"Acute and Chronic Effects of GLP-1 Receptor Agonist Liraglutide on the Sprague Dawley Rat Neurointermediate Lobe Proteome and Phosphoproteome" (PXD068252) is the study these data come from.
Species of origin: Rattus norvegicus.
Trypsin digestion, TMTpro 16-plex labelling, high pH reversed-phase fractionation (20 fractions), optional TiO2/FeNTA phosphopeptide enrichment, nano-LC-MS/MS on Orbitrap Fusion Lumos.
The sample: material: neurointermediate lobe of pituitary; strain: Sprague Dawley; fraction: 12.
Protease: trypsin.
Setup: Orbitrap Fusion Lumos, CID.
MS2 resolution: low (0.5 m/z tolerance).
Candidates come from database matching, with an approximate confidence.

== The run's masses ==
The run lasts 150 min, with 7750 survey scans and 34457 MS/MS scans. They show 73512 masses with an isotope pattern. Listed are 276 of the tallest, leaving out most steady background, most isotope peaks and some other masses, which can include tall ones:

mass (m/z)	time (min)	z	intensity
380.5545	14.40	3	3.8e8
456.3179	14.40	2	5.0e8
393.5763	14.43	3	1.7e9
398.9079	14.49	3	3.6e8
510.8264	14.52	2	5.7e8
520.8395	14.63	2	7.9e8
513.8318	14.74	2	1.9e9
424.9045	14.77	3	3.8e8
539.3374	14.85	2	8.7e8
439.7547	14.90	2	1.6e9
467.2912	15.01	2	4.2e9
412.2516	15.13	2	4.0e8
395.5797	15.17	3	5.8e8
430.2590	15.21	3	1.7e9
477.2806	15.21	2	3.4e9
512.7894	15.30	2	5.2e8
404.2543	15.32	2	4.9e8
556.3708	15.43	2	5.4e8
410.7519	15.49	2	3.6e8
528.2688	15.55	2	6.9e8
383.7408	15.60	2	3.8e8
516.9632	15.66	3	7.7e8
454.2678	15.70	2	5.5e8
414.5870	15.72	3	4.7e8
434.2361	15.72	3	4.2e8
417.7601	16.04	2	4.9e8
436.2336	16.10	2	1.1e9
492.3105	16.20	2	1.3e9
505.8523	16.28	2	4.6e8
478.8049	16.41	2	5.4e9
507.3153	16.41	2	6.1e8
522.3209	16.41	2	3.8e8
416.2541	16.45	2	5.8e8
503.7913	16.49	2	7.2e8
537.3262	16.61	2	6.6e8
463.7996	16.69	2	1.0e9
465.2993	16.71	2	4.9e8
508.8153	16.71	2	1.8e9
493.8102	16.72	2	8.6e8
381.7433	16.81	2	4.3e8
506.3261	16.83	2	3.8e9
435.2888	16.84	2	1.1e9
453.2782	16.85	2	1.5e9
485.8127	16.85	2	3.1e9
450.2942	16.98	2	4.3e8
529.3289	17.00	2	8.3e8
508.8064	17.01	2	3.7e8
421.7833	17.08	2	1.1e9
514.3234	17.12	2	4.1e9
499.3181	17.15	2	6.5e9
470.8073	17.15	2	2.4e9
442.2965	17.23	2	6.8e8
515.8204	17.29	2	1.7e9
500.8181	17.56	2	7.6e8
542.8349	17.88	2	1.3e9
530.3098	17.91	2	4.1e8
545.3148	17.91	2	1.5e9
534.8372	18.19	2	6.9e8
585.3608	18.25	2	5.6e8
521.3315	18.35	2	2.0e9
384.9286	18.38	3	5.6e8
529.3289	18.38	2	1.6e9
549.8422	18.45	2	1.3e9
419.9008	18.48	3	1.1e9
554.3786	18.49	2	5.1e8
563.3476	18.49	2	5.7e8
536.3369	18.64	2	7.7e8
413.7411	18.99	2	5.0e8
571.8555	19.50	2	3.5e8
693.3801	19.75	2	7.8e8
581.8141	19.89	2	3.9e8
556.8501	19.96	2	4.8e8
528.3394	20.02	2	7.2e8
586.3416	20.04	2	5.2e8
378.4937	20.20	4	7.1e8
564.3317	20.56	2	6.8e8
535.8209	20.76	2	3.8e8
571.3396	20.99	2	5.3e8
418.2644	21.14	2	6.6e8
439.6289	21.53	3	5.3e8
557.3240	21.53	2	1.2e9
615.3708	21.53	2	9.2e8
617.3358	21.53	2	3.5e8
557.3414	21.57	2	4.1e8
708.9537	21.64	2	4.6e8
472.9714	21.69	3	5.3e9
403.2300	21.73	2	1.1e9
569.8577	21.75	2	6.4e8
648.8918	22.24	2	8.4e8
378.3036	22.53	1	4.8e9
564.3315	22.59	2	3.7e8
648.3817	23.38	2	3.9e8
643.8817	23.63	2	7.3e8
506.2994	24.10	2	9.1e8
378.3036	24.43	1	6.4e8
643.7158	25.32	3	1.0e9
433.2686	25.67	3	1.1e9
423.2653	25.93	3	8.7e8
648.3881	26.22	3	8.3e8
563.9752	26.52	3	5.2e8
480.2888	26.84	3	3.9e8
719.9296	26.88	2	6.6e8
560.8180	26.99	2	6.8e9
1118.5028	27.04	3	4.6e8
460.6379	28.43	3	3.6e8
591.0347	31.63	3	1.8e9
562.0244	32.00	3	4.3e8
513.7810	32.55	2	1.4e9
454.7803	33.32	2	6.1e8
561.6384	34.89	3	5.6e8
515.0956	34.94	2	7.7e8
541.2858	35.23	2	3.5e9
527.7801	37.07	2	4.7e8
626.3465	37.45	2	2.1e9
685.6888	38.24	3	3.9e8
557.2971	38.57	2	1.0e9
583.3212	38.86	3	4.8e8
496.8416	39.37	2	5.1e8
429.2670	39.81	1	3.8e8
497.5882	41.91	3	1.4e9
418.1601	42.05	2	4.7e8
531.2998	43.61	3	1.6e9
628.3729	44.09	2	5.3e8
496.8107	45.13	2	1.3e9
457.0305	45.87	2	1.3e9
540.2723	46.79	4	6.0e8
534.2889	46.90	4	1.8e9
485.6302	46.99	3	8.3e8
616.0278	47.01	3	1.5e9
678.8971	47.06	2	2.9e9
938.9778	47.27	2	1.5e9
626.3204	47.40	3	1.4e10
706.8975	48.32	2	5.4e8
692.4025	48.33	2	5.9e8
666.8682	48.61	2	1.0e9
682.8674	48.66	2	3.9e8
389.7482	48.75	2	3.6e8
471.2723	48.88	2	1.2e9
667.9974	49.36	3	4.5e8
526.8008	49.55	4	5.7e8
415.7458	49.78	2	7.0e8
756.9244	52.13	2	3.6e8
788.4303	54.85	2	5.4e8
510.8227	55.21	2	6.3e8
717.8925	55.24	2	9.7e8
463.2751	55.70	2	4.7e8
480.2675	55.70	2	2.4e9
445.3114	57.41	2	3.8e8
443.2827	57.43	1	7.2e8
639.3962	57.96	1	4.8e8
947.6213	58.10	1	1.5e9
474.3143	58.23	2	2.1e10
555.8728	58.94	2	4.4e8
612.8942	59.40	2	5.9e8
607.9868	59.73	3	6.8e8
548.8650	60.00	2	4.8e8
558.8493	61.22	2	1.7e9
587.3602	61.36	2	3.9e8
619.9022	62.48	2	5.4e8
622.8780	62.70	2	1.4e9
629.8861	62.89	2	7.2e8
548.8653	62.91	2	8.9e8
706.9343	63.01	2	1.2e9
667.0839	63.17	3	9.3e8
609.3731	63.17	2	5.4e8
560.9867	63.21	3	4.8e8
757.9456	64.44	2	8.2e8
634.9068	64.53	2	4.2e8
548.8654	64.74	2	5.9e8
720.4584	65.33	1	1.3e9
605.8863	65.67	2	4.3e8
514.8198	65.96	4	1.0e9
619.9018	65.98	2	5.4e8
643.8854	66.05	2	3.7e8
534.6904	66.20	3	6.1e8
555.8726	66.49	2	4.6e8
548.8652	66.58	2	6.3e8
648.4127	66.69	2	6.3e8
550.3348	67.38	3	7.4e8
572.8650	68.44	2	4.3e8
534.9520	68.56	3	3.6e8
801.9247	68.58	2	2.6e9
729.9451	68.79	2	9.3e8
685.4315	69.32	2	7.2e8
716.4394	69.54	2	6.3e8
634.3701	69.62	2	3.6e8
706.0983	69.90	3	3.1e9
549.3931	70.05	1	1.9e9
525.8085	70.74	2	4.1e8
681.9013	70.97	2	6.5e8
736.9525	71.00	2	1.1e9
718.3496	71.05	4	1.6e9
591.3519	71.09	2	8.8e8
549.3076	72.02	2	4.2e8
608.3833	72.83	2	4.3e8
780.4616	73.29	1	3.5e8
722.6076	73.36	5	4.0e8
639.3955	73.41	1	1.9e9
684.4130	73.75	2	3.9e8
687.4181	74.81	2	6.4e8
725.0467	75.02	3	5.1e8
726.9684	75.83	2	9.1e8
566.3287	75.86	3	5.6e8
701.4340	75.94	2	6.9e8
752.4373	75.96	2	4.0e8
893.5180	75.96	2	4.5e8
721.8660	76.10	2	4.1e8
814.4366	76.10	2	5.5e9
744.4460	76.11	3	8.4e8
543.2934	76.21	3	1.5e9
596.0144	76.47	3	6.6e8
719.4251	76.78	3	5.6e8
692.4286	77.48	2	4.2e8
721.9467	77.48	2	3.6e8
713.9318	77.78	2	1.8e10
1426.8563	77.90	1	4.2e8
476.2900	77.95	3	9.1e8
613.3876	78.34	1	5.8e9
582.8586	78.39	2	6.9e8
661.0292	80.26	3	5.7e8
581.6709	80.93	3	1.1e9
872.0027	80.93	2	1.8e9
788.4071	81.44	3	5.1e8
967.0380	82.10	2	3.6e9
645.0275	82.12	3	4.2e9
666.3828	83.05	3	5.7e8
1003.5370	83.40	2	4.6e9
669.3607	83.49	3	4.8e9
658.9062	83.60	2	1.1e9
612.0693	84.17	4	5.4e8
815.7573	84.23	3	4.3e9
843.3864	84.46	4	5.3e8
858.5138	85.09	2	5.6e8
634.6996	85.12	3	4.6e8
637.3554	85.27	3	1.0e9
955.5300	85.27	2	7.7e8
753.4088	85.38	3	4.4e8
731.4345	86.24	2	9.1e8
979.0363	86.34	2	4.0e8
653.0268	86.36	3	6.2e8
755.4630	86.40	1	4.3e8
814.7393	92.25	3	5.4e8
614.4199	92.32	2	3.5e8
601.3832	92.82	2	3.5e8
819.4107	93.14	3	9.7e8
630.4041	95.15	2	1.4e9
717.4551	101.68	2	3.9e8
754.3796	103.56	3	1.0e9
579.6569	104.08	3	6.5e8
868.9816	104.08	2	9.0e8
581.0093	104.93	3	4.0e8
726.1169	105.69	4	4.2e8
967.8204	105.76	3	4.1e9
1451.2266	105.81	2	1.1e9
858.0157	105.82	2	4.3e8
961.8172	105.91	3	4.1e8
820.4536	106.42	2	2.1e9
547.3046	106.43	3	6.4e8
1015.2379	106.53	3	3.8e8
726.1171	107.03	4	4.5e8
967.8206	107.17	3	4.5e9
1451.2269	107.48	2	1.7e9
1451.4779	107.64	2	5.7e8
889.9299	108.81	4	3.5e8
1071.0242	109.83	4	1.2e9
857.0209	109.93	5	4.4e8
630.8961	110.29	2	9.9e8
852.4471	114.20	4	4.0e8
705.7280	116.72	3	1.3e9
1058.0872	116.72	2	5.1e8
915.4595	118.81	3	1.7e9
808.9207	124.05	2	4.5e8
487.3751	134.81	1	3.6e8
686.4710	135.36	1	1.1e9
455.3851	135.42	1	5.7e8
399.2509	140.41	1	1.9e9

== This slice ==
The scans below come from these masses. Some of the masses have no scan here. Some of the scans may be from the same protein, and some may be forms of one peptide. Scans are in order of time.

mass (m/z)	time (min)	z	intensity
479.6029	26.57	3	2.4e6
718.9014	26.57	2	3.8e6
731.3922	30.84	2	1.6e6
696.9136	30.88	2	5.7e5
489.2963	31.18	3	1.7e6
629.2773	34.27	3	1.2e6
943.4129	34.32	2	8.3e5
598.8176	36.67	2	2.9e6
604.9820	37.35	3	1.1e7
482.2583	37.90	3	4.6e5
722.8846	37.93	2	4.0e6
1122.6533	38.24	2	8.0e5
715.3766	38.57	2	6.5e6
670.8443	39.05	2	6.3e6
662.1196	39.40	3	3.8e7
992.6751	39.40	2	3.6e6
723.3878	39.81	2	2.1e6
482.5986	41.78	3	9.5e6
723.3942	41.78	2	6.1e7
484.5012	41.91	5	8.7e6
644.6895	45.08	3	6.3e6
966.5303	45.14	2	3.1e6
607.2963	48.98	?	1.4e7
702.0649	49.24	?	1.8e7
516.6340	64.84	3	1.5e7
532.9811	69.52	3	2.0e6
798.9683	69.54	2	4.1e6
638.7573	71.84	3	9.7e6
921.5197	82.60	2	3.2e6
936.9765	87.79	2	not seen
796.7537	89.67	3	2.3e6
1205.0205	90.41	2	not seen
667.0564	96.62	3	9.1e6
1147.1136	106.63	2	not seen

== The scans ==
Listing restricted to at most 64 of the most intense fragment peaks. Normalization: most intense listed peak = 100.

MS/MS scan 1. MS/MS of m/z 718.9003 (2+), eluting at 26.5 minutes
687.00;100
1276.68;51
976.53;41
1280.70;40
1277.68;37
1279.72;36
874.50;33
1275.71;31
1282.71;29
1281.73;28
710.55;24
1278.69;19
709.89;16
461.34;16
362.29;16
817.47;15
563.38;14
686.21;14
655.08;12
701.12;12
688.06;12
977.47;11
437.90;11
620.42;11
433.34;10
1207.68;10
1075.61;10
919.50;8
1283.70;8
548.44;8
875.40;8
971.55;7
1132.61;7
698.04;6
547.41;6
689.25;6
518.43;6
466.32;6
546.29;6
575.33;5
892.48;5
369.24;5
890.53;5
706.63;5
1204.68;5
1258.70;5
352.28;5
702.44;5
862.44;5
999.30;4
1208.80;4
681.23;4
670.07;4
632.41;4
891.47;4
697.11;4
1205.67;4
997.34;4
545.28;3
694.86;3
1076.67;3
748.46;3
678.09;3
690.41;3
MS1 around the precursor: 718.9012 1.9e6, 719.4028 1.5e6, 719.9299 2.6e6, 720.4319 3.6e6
Assigned peaks: y3-NH3 (352.28); b1 (362.29); y3 (369.24); a2 (433.34); b2 (461.34); y4 (466.32); b3 (518.43); y5-H2O (545.28); y5-NH3 (546.29); a4 (547.41); y5 (563.38); b4 (575.33); y6 (620.42); b5 (632.41); p-H2O^2 (709.89); y7 (748.46); b7 (817.47); y9 (862.44); b8 (874.50); b8 isotope (875.40); y10 (919.50); b9 (971.55); y11 (976.53); y11 isotope (977.47); y12 (1075.61); y12 isotope (1076.67)
Putative peptide: (+304.21)-GVGGGGQGPPPPR
ID confidence: 99%
Also possible: n/a
From: Protein PRRC2A (Prrc2a, Q6MG48)

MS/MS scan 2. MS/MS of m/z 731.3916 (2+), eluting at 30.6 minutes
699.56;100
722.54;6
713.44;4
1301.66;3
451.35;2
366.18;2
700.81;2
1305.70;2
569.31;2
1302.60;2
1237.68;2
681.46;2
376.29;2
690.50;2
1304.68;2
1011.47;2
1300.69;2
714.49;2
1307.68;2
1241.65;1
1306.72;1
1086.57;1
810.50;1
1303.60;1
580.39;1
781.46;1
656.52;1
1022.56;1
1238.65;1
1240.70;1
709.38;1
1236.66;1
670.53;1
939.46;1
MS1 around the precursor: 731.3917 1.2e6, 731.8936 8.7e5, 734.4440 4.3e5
Assigned peaks: y1 (451.35); y2 (580.39); y3 (681.46); p-H2O^2 (722.54); b6 (1011.47)
Putative peptide: (+304.21)-AM(+15.99)EETEK(+304.21)
ID confidence: 90%
Also possible: n/a
From: CACN subunit beta associated regulatory protein (Cbarp, F1MAS1)

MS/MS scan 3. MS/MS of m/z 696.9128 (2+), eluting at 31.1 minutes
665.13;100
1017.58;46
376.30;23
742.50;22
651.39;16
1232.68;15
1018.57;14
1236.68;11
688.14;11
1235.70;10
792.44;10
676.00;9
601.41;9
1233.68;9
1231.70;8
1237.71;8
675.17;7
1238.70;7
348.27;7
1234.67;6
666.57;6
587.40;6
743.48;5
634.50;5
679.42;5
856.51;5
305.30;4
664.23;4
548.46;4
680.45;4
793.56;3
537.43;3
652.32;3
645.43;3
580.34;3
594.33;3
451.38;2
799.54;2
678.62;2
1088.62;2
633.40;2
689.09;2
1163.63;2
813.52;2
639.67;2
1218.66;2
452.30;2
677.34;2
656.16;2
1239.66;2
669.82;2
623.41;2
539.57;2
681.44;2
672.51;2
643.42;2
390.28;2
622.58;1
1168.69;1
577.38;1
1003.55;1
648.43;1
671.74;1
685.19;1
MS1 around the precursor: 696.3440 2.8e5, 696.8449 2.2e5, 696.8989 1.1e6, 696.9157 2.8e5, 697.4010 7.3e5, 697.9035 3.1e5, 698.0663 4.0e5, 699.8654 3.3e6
Assigned peaks: y1 (451.38); y2 (548.46); b2 (580.34); b3-H2O (633.40); b3-NH3 (634.50); y3 (645.43); b3 (651.39); b3 isotope (652.32); p-H2O^2 (688.14); y4 (742.50); y4 isotope (743.48); y5 (813.52)
Putative peptide: (+304.21)-M(+15.99)QAPPPK(+304.21)
ID confidence: 90%
Also possible: n/a
From: Protein PRRC2A (Prrc2a, Q6MG48)

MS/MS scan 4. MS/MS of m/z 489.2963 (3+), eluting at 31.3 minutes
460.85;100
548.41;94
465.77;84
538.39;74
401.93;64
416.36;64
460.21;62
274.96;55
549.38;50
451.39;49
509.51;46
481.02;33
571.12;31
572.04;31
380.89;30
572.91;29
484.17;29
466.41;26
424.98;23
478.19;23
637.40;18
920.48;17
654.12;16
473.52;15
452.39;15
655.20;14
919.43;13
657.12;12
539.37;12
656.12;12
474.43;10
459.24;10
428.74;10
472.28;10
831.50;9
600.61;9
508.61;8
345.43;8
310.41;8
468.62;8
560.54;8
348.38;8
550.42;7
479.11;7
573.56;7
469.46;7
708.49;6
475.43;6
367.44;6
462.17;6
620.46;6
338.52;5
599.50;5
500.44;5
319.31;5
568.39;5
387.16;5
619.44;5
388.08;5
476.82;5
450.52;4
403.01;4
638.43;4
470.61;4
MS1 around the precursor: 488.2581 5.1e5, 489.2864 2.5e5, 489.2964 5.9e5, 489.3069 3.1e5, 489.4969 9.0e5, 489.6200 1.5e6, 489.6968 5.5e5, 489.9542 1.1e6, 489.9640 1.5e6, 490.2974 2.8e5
Assigned peaks: b2^2 or y2^2 (274.96); b4^2 (416.36); y1 (451.39); y1 isotope (452.39); y5^2 or b5^2 (460.21); b6^2 (508.61); y2 or b2 (548.41); b4 (831.50)
Putative peptide: (+304.21)-RSWPSPK(+304.21)
ID confidence: 80%
Also possible: something unlisted - 20%
From: Protein PRRC2A (Prrc2a, Q6MG48), if the peptide is right

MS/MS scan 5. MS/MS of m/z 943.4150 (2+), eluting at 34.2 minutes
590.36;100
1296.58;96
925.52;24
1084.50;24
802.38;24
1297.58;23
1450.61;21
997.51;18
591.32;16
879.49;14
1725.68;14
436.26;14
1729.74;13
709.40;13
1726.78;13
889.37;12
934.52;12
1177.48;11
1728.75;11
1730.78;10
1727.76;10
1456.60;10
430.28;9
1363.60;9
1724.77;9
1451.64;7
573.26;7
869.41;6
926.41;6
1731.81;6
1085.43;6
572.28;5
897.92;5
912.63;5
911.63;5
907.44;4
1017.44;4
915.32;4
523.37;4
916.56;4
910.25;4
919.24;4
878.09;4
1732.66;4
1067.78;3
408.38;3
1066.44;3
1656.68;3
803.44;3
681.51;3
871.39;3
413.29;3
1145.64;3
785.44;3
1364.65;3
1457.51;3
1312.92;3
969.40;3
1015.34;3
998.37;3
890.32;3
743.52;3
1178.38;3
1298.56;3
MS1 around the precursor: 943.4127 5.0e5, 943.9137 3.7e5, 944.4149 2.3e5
Assigned peaks: a1 (408.38); y4-NH3 (413.29); y4 (430.28); b1 (436.26); b2 (523.37); y5-H2O (572.28); y5-NH3 (573.26); y5 (590.36); y5 isotope (591.32); a4 (681.51); b4 (709.40); y7-NH3 (785.44); y7 (802.38); y7 isotope (803.44); b5 (869.41); y8-H2O (871.39); y8 (889.37); y8 isotope (890.32); p-H2O^2 (934.52); a6 (969.40); b6 (997.51); b6 isotope (998.37); y9 (1017.44); b7-H2O (1066.44); b7 (1084.50); b7 isotope (1085.43); y10 (1177.48); y10 isotope (1178.38); b9 (1296.58); b9 isotope (1297.58); y12 (1363.60); y12 isotope (1364.65); y13 (1450.61); y13 isotope (1451.64); b10 (1456.60); b10 isotope (1457.51)
Putative peptide: (+304.21)-MSGEC(+57.02)QSPDC(+57.02)PGTR
ID confidence: 99%
Also possible: n/a
From: E3 ubiquitin-protein ligase parkin (Prkn, Q9JK66)

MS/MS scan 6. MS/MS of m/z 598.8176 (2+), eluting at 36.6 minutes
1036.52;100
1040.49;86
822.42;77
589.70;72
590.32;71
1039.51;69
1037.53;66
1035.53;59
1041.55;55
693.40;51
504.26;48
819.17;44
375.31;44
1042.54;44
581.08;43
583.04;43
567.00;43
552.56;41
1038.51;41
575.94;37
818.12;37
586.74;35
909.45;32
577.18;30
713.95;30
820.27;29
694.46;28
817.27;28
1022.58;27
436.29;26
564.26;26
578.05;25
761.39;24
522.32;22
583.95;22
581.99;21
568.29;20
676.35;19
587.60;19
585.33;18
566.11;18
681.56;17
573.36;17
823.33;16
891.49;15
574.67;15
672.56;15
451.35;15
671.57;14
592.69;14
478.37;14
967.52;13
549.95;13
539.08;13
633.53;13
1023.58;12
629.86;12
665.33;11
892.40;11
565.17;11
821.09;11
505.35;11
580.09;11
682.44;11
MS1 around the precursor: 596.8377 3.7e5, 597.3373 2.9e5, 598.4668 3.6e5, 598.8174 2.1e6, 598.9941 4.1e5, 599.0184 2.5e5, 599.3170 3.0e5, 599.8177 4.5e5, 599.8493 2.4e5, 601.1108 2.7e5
Assigned peaks: y3 (375.31); b1 (436.29); y4 (504.26); y4 isotope (505.35); b2 (564.26); b2 isotope (565.17); p-H2O^2 (589.70); a3 (665.33); b3-NH3 (676.35); b3 (693.40); b3 isotope (694.46); y6 (761.39); b4 (822.42); b4 isotope (823.33); b5-H2O (891.49); b5 (909.45); b6 (1022.58); b6 isotope (1023.58)
Putative peptide: (+304.21)-MQEESLR
ID confidence: 85%
Also possible: (+304.21)-MQEEVTR - 10%
From: SLAIN motif family, member 2 (Slain2, G3V6A2)

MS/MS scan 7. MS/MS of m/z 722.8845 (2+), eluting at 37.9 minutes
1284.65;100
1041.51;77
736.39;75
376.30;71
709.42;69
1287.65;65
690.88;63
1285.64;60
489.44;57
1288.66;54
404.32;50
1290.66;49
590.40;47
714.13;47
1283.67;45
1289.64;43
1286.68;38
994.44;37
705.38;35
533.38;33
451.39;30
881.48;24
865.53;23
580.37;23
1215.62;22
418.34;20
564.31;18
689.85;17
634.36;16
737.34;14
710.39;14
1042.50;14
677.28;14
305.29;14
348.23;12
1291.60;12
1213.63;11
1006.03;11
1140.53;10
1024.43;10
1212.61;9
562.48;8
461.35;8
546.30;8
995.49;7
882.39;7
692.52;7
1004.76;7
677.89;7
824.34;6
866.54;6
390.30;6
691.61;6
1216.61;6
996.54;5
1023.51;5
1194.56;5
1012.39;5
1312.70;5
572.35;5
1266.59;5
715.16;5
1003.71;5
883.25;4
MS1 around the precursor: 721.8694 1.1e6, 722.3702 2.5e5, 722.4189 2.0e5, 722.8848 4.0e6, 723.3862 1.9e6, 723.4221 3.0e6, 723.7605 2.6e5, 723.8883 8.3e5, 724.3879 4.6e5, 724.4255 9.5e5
Assigned peaks: a1 (376.30); b1 (404.32); y1 (451.39); b2-H2O (546.30); b2 (564.31); y2 (580.37); y3-NH3 (692.52); y3 (709.42); y3 isotope (710.39); p-H2O^2 (714.13); b4 (736.39); b4 isotope (737.34); y4 (824.34); b5 (865.53); b5 isotope (866.54); y5 (881.48); y5 isotope (882.39); b6 (994.44); b6 isotope (995.49); y6-H2O (1023.51); y6-NH3 (1024.43); y6 (1041.51); y6 isotope (1042.50)
Putative peptide: (+304.21)-VC(+57.02)GDEEK(+304.21)
ID confidence: 99%
Also possible: n/a
From: Insulin-like growth factor 1 receptor (Igf1r, P24062)

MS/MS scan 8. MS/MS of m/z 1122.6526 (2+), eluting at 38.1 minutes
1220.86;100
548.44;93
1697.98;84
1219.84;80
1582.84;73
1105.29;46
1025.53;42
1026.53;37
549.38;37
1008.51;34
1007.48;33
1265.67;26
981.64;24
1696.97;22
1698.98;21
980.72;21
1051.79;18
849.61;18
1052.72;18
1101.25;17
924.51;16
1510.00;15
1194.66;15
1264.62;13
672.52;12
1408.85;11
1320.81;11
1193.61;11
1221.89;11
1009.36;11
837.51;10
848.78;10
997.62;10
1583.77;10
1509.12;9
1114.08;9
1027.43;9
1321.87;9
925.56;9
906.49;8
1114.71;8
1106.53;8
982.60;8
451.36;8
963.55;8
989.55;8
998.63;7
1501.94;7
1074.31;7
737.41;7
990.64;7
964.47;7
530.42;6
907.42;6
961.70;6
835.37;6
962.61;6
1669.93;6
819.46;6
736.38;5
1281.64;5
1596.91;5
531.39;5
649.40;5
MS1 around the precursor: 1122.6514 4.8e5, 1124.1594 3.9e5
Assigned peaks: y1 (451.36); y2-H2O (530.42); y2 (548.44); y2 isotope (549.38); b3 (649.40); b4 (736.38); b5-H2O (819.46); b5 (837.51); b6-H2O (906.49); b6 (924.51); b6 isotope (925.56); y3-NH3 (963.55); y3 (980.72); b7-H2O (1007.48); b7-NH3 (1008.51); b7-NH3 isotope (1009.36); b7 (1025.53); y4 (1051.79); b9 (1193.61); y6 (1219.84); b10 (1264.62); y7 (1320.81); y7 isotope (1321.87); y9 (1509.12); b11 (1696.97)
Putative peptide: (+304.21)-TENSTSTPAAK(+304.21)PK(+304.21)
ID confidence: 99%
Also possible: n/a
From: Histone H1.0 (H1-0, P43278)

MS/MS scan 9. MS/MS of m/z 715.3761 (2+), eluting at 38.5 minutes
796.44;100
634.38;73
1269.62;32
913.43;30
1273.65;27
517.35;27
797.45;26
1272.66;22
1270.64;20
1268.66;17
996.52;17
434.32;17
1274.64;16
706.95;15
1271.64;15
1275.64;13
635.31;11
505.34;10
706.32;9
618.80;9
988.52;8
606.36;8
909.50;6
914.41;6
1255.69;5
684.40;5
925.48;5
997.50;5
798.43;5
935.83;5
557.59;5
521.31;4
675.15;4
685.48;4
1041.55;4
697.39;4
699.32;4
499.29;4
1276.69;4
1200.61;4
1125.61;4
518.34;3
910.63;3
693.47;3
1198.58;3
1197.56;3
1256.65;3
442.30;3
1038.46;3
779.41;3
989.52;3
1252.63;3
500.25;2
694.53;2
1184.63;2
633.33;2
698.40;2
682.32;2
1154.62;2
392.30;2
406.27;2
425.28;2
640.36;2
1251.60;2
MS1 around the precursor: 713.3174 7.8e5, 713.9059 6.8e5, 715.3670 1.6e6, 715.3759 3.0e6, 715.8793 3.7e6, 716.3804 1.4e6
Assigned peaks: a1 (406.27); y4-NH3 (425.28); b1 (434.32); y4 (442.30); b2 (505.34); a3 (606.36); b3 (634.38); b3 isotope (635.31); y6-NH3 (682.32); y6 (699.32); p-H2O^2 (706.32); y7-NH3 (779.41); y7 (796.44); y7 isotope (797.45); y8 (925.48); b6 (988.52); b6 isotope (989.52); y9 (996.52); y9 isotope (997.50); b8 (1184.63); b9 (1255.69); b9 isotope (1256.65)
Putative peptide: (+304.21)-EAEPPC(+57.02)PVAR
ID confidence: 99%
Also possible: n/a
From: Opioid growth factor receptor (Ogfr, Q9QXY4)

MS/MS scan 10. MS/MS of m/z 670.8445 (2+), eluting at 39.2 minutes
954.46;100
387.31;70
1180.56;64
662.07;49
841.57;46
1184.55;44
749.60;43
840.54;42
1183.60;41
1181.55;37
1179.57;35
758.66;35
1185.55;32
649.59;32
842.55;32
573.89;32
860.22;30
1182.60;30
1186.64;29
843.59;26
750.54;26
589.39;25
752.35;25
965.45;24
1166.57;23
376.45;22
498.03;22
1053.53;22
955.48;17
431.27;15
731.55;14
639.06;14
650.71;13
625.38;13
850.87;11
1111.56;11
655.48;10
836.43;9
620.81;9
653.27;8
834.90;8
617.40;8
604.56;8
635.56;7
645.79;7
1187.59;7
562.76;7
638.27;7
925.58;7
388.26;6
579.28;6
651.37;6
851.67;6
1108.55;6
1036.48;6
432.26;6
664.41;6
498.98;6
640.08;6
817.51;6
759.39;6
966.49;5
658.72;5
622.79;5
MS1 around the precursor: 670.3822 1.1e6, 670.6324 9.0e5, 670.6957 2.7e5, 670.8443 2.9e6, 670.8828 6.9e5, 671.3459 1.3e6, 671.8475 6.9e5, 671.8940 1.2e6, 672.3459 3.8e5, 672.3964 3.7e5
Assigned peaks: y3 (387.31); y3 isotope (388.26); y5 (589.39); p-H2O^2 (662.07); b4 (752.35); b6 (954.46); b6 isotope (955.48); y8 (965.45); y8 isotope (966.49); b7-NH3 (1036.48); b7 (1053.53); b8 (1166.57)
Putative peptide: (+304.21)-ASC(+57.02)ESDVLR
ID confidence: 90%
Also possible: n/a
From: Insulin-like growth factor 1 receptor (Igf1r, P24062)

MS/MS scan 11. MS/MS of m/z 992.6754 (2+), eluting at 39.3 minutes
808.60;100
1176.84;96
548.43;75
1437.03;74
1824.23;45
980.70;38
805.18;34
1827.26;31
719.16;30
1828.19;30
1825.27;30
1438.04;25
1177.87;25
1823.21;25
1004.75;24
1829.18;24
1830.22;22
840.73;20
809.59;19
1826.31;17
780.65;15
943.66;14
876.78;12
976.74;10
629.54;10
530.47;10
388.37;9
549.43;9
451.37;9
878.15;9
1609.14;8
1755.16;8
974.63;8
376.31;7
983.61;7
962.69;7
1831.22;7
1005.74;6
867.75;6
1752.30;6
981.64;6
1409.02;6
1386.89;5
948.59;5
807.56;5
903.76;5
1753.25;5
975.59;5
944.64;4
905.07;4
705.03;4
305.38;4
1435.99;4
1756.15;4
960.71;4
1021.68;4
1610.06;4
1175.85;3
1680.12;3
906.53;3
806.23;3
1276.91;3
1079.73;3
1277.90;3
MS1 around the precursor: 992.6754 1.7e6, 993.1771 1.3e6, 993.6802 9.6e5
Assigned peaks: b1 (376.31); y1 (451.37); y2-H2O (530.47); y2 (548.43); y2 isotope (549.43); b5^2 (719.16); a2 (780.65); y6^2 (805.18); b2 (808.60); b2 isotope (809.59); y3-H2O (962.69); a4 (976.74); y3 (980.70); y3 isotope (981.64); b4 (1004.75); b4 isotope (1005.74); y4 (1079.73); y5 (1176.84); y5 isotope (1177.87); a5 (1409.02); b5 (1437.03); b5 isotope (1438.04); y6 (1609.14); y6 isotope (1610.06)
Putative peptide: (+304.21)-AK(+304.21)PVK(+304.21)PK(+304.21)
ID confidence: 99%
Also possible: n/a
From: Histone H1.0 (H1-0, P43278)

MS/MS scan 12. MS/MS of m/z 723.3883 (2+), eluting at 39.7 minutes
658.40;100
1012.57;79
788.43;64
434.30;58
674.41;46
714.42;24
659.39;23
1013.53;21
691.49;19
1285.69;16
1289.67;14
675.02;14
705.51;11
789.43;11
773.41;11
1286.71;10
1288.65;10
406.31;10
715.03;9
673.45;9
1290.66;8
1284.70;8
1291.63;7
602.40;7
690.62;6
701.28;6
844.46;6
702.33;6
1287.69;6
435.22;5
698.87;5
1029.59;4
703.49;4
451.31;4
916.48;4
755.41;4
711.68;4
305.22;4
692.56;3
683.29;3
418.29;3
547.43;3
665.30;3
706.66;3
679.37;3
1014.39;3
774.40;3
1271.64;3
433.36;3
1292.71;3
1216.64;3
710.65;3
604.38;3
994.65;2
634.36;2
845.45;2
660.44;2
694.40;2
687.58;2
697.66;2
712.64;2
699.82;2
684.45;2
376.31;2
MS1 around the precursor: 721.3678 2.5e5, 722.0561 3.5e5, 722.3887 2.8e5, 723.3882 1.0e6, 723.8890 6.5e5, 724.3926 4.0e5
Assigned peaks: a1 (406.31); b1 (434.30); b1 isotope (435.22); b3 (602.40); y8 (658.40); y8 isotope (659.39); b4 (673.45); p-H2O^2 (714.42); y9-H2O (755.41); y9 (773.41); y9 isotope (774.40); b5 (788.43); b5 isotope (789.43); y10 (844.46); b6 (845.45); b7 (916.48); y12 (1012.57); y12 isotope (1013.53); b8 (1029.59); b12 (1271.64)
Putative peptide: (+304.21)-EPAAN(+0.98)GALGGGAR
ID confidence: 99%
Also possible: n/a
From: Anoctamin (Ano8, A0A8I6GCQ3)

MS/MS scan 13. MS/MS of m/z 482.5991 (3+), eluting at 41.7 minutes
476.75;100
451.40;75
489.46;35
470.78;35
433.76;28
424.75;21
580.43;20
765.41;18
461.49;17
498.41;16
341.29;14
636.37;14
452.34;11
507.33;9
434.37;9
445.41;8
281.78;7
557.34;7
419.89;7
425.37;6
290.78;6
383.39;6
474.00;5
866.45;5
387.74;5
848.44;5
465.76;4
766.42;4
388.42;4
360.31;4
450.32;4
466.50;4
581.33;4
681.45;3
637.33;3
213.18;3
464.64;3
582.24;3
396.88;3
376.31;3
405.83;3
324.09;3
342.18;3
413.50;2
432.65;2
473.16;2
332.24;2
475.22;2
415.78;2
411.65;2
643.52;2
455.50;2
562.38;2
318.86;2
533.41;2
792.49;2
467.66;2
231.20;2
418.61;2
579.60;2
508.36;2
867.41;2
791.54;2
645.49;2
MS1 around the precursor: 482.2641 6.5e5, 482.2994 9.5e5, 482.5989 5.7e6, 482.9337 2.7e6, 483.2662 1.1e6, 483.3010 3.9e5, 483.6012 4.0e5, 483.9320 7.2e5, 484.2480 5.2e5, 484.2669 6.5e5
Relative to scan 2, the neutral mass is about 15.99 Da lighter. The peaks in common include that scan's y1, y2 and y3.
Assigned peaks: y3^2 (341.29); b1 (376.31); y4^2 (405.83); b5-H2O^2 (424.75); b5^2 (433.76); y1 (451.40); y1 isotope (452.34); y5-H2O^2 (461.49); p-H2O^3 (476.75); b6-H2O^2 (489.46); b6^2 (498.41); b2 (507.33); b2 isotope (508.36); y2 (580.43); y2 isotope (581.33); b3 (636.37); b3 isotope (637.33); y3 (681.45); b4 (765.41); b4 isotope (766.42); b5-H2O (848.44); b5 (866.45); b5 isotope (867.41)
Putative peptide: (+304.21)-AMEETEK(+304.21)
ID confidence: 98%
Also possible: n/a
From: CACN subunit beta associated regulatory protein (Cbarp, F1MAS1)

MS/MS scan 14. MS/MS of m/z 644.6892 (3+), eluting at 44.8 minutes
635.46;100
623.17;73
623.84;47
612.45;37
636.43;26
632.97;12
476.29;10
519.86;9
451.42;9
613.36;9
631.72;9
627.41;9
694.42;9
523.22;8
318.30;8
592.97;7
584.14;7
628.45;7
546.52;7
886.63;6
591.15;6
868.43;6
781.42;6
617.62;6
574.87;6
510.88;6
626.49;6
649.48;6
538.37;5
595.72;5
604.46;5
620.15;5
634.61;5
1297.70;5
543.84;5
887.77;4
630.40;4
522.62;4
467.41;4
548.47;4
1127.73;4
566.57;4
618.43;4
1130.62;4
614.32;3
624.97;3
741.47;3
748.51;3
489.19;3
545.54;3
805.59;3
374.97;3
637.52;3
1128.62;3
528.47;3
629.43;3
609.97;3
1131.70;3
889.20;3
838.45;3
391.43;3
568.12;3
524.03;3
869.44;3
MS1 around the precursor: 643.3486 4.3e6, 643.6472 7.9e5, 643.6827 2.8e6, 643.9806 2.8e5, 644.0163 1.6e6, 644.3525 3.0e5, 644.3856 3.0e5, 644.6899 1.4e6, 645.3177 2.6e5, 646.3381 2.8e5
Assigned peaks: y3^2 (318.30); y1 (451.42); b7-H2O^2 (476.29); b8-H2O^2 (519.86); b9^2 (592.97); y3 (635.46); y3 isotope (636.43); b10^2 (649.48); b4 (694.42); b12^2 (741.47); y4 (748.51); b5 (781.42); b6 (868.43); b6 isotope (869.44); b10 (1297.70)
Putative peptide: (+304.21)-SSSQSSTSQLPSK(+304.21)
ID confidence: 99%
Also possible: n/a
From: CDKN2A-interacting protein (Cdkn2aip, Q5U2X0)

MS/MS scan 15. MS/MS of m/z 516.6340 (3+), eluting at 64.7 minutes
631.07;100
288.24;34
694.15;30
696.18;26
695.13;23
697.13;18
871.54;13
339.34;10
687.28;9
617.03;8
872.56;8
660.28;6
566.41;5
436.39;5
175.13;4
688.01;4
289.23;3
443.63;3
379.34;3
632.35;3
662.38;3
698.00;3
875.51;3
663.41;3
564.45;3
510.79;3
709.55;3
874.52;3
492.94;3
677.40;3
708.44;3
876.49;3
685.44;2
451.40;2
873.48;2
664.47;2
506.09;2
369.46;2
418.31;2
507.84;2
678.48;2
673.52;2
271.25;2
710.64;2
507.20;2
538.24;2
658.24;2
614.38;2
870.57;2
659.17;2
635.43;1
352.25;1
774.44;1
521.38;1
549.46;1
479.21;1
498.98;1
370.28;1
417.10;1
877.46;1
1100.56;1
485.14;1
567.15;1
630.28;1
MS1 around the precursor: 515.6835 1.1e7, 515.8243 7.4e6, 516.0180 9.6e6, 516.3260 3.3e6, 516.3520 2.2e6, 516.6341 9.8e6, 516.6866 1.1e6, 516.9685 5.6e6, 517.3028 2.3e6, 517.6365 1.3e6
Assigned peaks: y1 (175.13); y2 (288.24); y5^2 or b3^2 (339.34); b6^2 (492.94); p-H2O^3 (510.79); y4 (564.45); b7^2 (566.41); b8^2 (631.07); b9^2 (687.28); y7 or b5 (871.54)
Putative peptide: (+304.21)-SERPPIFEIR
ID confidence: 99%
Also possible: n/a
From: Prolow-density lipoprotein receptor-related protein 1 (Lrp1, G3V928)

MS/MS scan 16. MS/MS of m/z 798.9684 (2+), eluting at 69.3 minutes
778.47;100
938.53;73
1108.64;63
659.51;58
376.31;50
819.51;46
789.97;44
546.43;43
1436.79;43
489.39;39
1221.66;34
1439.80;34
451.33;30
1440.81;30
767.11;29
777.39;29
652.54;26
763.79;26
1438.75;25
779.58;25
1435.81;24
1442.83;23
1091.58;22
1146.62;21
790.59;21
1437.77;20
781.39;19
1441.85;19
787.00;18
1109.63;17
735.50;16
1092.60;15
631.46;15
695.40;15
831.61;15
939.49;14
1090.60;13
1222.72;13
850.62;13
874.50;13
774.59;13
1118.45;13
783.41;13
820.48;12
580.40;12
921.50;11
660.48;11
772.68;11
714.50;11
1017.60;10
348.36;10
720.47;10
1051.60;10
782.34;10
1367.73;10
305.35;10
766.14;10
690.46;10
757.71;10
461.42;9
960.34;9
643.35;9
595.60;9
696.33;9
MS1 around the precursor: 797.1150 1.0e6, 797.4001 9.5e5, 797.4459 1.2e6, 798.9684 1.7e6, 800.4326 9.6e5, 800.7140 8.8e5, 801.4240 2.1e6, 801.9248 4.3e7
Assigned peaks: a1 (348.36); b1 (376.31); y1 (451.33); a2 (461.42); b2 (489.39); b3 (546.43); y2 (580.40); a4 (631.46); b4 (659.51); b4 isotope (660.48); y4 (778.47); y4 isotope (779.58); p-H2O^2 (789.97); b5 (819.51); b5 isotope (820.48); y5-NH3 (921.50); y5 (938.53); y5 isotope (939.49); b7 (1017.60); y6 (1051.60); y7-H2O (1090.60); y7-NH3 (1091.58); y7-NH3 isotope (1092.60); y7 (1108.64); y7 isotope (1109.63); b8 (1146.62); y8 (1221.66); y8 isotope (1222.72)
Putative peptide: (+304.21)-AIGIC(+57.02)PTEK(+304.21)
ID confidence: 99%
Also possible: n/a
From: Complement C5 (C5, P08650)

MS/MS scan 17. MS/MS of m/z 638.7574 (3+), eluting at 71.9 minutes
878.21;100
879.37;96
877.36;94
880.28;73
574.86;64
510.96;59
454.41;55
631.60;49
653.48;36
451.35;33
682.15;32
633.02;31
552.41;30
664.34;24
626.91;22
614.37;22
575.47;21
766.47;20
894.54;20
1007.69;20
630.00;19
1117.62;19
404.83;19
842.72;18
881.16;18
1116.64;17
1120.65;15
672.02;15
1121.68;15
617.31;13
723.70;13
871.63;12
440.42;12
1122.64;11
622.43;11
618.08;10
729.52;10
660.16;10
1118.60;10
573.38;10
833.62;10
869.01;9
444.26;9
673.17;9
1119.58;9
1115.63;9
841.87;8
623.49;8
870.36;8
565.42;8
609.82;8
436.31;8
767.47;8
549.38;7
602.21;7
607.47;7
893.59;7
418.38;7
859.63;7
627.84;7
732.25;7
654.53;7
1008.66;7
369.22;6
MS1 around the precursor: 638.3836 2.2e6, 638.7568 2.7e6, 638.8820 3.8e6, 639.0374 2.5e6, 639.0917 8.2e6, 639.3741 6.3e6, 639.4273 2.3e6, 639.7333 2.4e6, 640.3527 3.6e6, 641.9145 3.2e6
Assigned peaks: b1^2 (369.22); b2^2 (404.83); y1 (451.35); b3^2 (454.41); b4^2 (510.96); y2 (552.41); b5^2 (574.86); b6-H2O^2 (622.43); b6^2 (631.60); p-H2O^3 (633.02); y3 (653.48); y3 isotope (654.53); b7^2 (682.15); b8-H2O^2 (723.70); y4 (766.47); y4 isotope (767.47); y5 (894.54); y6 (1007.69); y6 isotope (1008.66)
Putative peptide: (+304.21)-K(+304.21)AVIQLTTK(+304.21)
ID confidence: 99%
Also possible: n/a
From: HID1 domain containing (Hid1, D4A0C3)

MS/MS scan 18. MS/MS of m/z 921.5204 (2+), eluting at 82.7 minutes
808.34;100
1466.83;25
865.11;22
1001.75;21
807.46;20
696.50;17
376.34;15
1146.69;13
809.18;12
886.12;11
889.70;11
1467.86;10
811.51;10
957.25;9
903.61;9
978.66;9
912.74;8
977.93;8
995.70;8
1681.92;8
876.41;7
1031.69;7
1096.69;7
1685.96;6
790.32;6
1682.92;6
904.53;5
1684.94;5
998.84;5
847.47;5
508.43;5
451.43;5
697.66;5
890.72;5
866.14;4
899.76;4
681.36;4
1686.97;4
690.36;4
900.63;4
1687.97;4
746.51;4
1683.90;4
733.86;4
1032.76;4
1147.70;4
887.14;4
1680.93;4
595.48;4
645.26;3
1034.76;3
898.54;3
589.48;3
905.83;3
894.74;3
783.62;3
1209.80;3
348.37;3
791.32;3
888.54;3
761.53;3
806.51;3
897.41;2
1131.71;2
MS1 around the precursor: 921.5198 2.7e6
Assigned peaks: a1 (348.37); b1 (376.34); y1 (451.43); y2 (508.43); y3 (595.48); y4 (696.50); y4 isotope (697.66); b4 (746.51); y5 (811.51); b5 (847.47); p-H2O^2 (912.74); y7-NH3 (978.66); y7 (995.70); b7 (1031.69); b7 isotope (1032.76); y8 (1096.69); b8 (1146.69); b8 isotope (1147.70); y9 (1209.80); y11 (1466.83); y11 isotope (1467.86)
Putative peptide: (+304.21)-APC(+57.02)LTALDTSGK(+304.21)
ID confidence: 99%
Also possible: n/a
From: Disco-interacting protein 2 homolog A (Dip2a, F1LZ43)

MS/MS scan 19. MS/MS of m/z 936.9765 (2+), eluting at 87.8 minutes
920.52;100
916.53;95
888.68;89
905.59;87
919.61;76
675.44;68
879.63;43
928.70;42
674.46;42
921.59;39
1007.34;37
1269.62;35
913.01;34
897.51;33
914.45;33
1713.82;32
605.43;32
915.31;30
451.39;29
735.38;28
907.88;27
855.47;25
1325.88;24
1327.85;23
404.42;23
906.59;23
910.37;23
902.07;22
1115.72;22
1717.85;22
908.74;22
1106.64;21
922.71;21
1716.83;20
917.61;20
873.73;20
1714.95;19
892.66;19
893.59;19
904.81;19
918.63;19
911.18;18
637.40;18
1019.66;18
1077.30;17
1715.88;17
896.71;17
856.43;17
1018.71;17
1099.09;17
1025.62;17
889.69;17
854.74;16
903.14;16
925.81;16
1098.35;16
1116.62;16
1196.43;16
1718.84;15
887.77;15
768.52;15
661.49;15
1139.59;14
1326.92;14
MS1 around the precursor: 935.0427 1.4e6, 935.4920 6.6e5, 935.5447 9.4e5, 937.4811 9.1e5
Assigned peaks: y1 (451.39); b3 (605.43); y2 (637.40); y3 or b4 (768.52); y4 or b5 (855.47); y5 or b6 (1018.71)
Putative peptide: (+304.21)-NADYSYSMWK(+304.21)
ID confidence: 90%
Also possible: n/a
From: Complement C5 (C5, P08650)

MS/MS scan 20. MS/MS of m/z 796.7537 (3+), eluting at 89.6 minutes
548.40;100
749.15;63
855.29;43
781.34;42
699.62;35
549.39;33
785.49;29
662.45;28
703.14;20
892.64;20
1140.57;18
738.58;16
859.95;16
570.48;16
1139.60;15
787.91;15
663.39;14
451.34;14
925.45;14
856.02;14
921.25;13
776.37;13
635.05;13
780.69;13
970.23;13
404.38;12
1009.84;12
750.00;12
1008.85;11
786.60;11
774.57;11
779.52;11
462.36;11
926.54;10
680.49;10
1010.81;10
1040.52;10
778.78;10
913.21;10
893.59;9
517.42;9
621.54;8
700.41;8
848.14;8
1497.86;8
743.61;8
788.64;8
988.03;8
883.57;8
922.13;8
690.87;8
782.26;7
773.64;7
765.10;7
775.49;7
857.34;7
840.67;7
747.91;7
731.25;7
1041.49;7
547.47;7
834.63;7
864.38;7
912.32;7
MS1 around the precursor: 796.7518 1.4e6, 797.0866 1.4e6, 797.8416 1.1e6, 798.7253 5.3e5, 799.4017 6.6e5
Assigned peaks: y1 (451.34); y2 (548.40); y2 isotope (549.39); b8^2 (570.48); b9^2 (635.05); y3 (662.45); y3 isotope (663.39); b10^2 (699.62); b11^2 (749.15); b13-H2O^2 (855.29); y5 (892.64); y5 isotope (893.59); b14^2 (921.25); b6 or y14^2 (925.45); b7 (1040.52); b7 isotope (1041.49); b8 (1139.60)
Putative peptide: (+304.21)-YADGTIDVEEVTENPK(+304.21)
ID confidence: 99%
Also possible: n/a
From: Insulin-like growth factor 1 receptor (Igf1r, P24062)

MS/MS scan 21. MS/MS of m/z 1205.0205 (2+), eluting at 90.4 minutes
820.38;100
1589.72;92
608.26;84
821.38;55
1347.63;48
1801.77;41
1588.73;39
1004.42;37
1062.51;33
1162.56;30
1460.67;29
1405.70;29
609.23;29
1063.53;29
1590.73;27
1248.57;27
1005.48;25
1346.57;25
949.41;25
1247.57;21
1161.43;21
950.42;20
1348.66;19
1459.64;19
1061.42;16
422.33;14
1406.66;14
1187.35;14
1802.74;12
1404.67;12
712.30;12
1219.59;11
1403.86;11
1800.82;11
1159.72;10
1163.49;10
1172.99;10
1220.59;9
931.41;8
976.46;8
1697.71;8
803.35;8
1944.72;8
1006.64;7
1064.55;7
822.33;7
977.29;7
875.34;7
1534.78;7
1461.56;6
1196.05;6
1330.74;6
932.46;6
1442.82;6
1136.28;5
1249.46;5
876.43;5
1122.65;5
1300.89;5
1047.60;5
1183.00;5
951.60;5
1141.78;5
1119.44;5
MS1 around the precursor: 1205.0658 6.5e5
Assigned peaks: y3 (422.33); y5 (608.26); y5 isotope (609.23); b3 (712.30); y7-NH3 (803.35); y7 (820.38); y7 isotope (821.38); b4 (875.34); y8-H2O (931.41); y8-H2O isotope (932.46); y8 (949.41); a5 (976.46); b5 (1004.42); b5 isotope (1005.48); b6 (1061.42); y9 (1062.51); y10 (1161.43); a7 (1219.59); b7 (1247.57); b8 (1346.57); y11 (1347.63); y11 isotope (1348.66); y12 (1404.67); b9 (1459.64); b10 (1588.73); b12 (1800.82)
Putative peptide: (+304.21)-C(+57.02)SC(+57.02)YEGWVLEPDGESC(+57.02)R via the M+1 peak
ID confidence: 99%
Also possible: n/a
From: Prolow-density lipoprotein receptor-related protein 1 (Lrp1, G3V928)

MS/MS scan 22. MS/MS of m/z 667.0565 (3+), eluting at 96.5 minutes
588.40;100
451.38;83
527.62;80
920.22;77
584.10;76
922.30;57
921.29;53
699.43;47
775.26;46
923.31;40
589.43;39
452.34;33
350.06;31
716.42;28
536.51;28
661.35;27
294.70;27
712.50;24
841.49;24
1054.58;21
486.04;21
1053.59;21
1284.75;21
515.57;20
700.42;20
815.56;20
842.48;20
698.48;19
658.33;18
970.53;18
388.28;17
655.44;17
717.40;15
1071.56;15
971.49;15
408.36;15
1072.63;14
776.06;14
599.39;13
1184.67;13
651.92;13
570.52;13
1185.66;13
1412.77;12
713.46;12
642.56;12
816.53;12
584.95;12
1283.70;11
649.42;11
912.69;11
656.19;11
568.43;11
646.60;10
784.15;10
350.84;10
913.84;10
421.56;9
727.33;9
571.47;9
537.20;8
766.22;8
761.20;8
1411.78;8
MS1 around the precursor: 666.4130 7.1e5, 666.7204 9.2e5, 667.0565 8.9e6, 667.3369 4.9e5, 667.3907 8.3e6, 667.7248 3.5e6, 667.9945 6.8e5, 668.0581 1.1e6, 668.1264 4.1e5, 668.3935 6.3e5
Assigned peaks: y2^2 (294.70); y4^2 (408.36); y1 (451.38); b5^2 (486.04); y6^2 (515.57); b6-H2O^2 (527.62); b6^2 (536.51); b7-H2O^2 (584.10); y2 (588.40); y2 isotope (589.43); b2 (599.39); b8^2 (642.56); p-H2O^3 (661.35); y3-H2O (698.48); y3-NH3 (699.43); y3-NH3 isotope (700.42); b3 (712.50); b3 isotope (713.46); y3 (716.42); y3 isotope (717.40); b10^2 (775.26); y4 (815.56); y4 isotope (816.53); b4 (841.49); b5 (970.53); b6-H2O (1053.59); b6 (1071.56); b7 (1184.67); b8 (1283.70); b9 (1411.78)
Putative peptide: (+304.21)-FFLEETLVQHK(+304.21)
ID confidence: 99%
Also possible: n/a
From: Opioid growth factor receptor (Ogfr, Q9QXY4)

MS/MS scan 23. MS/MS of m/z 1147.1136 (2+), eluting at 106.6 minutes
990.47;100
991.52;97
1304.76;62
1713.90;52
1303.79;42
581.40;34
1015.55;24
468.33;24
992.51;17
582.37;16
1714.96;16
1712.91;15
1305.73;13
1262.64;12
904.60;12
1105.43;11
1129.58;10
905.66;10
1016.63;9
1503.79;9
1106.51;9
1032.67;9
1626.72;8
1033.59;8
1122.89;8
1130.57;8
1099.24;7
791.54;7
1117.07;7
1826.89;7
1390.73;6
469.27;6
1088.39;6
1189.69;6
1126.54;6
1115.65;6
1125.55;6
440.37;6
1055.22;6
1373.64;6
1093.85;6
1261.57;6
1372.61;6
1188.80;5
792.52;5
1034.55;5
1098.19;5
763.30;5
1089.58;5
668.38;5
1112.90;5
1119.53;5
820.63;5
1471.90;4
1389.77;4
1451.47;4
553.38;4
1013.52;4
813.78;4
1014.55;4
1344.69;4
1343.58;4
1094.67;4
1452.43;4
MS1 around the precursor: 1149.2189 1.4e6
Assigned peaks: a1 (440.37); b1 (468.33); b1 isotope (469.27); b2 (581.40); b2 isotope (582.37); b4 (791.54); b5 (904.60); y8 (990.47); b6-NH3 (1015.55); b6-NH3 isotope (1016.63); b6 (1032.67); y9 (1105.43); y9 isotope (1106.51); b8 (1188.80); y11 (1261.57); b9 (1303.79); y12-NH3 (1372.61); y12-NH3 isotope (1373.64); y12 (1389.77); y15 (1712.91)
Putative peptide: (+304.21)-YIPLIQGVDPC(+57.02)LQTESR
ID confidence: 99%
Also possible: n/a
From: Disco-interacting protein 2 homolog A (Dip2a, F1LZ43)

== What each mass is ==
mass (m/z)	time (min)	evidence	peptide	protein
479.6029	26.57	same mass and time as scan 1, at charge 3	(+304.21)-GVGGGGQGPPPPR	Prrc2a
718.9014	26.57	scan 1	(+304.21)-GVGGGGQGPPPPR	Prrc2a
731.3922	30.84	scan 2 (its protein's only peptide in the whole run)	(+304.21)-AM(+15.99)EETEK(+304.21)	Cbarp (rests on one peptide)
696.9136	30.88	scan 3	(+304.21)-M(+15.99)QAPPPK(+304.21)	Prrc2a
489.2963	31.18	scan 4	(+304.21)-RSWPSPK(+304.21) (uncertain)	Prrc2a, if the peptide is right
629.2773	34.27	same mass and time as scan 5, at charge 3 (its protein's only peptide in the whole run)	(+304.21)-MSGEC(+57.02)QSPDC(+57.02)PGTR	Prkn (rests on one peptide)
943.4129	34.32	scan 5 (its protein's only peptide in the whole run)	(+304.21)-MSGEC(+57.02)QSPDC(+57.02)PGTR	Prkn (rests on one peptide)
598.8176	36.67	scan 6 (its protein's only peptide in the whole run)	(+304.21)-MQEESLR	Slain2 (rests on one peptide)
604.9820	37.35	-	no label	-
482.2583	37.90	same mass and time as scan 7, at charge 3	(+304.21)-VC(+57.02)GDEEK(+304.21)	Igf1r
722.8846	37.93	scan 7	(+304.21)-VC(+57.02)GDEEK(+304.21)	Igf1r
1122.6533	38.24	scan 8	(+304.21)-TENSTSTPAAK(+304.21)PK(+304.21)	H1-0
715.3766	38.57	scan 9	(+304.21)-EAEPPC(+57.02)PVAR	Ogfr
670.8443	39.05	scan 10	(+304.21)-ASC(+57.02)ESDVLR	Igf1r
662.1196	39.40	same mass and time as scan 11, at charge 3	(+304.21)-AK(+304.21)PVK(+304.21)PK(+304.21)	H1-0
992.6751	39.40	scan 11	(+304.21)-AK(+304.21)PVK(+304.21)PK(+304.21)	H1-0
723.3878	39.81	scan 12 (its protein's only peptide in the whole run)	(+304.21)-EPAAN(+0.98)GALGGGAR	Ano8 (rests on one peptide)
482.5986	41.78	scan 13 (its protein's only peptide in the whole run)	(+304.21)-AMEETEK(+304.21)	Cbarp (rests on one peptide)
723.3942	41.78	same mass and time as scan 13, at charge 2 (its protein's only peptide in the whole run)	(+304.21)-AMEETEK(+304.21)	Cbarp (rests on one peptide)
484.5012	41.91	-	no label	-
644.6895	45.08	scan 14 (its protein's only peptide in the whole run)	(+304.21)-SSSQSSTSQLPSK(+304.21)	Cdkn2aip (rests on one peptide)
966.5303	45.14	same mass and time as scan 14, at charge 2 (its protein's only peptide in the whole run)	(+304.21)-SSSQSSTSQLPSK(+304.21)	Cdkn2aip (rests on one peptide)
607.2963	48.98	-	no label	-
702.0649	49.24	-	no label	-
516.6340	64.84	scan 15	(+304.21)-SERPPIFEIR	Lrp1
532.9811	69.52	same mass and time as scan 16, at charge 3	(+304.21)-AIGIC(+57.02)PTEK(+304.21)	C5
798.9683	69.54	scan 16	(+304.21)-AIGIC(+57.02)PTEK(+304.21)	C5
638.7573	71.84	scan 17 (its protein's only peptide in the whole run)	(+304.21)-K(+304.21)AVIQLTTK(+304.21)	Hid1 (rests on one peptide)
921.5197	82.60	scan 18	(+304.21)-APC(+57.02)LTALDTSGK(+304.21)	Dip2a
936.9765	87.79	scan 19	(+304.21)-NADYSYSMWK(+304.21)	C5
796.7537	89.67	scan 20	(+304.21)-YADGTIDVEEVTENPK(+304.21)	Igf1r
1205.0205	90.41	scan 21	(+304.21)-C(+57.02)SC(+57.02)YEGWVLEPDGESC(+57.02)R via the M+1 peak	Lrp1
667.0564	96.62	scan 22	(+304.21)-FFLEETLVQHK(+304.21)	Ogfr
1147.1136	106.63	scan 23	(+304.21)-YIPLIQGVDPC(+57.02)LQTESR	Dip2a

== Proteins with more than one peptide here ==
- Scans 1 and 3: 2 peptides of Protein PRRC2A (Prrc2a, Q6MG48). These scans cover residues 880-886 and 909-921 of its 2161 residues. Scan 4 may belong here too.
- Scans 7, 10 and 20: 3 peptides of Insulin-like growth factor 1 receptor (Igf1r, P24062). These scans cover residues 331-337, 487-495 and 674-689 of its 1370 residues.
- Scans 8 and 11: 2 peptides of Histone H1.0 (H1-0, P43278). These scans cover residues 2-14 and 176-182 of its 194 residues.
- Scans 9 and 22: 2 peptides of Opioid growth factor receptor (Ogfr, Q9QXY4). These scans cover residues 225-235 and 411-420 of its 580 residues.
- Scans 15 and 21: 2 peptides of Prolow-density lipoprotein receptor-related protein 1 (Lrp1, G3V928). These scans cover residues 785-794 and 1247-1263 of its 4545 residues.
- Scans 16 and 19: 2 peptides of Complement C5 (C5, P08650). These scans cover residues 1065-1074 and 1159-1167 of its 1681 residues.
- Scans 18 and 23: 2 peptides of Disco-interacting protein 2 homolog A (Dip2a, F1LZ43). These scans cover residues 49-65 and 339-350 of its 1571 residues.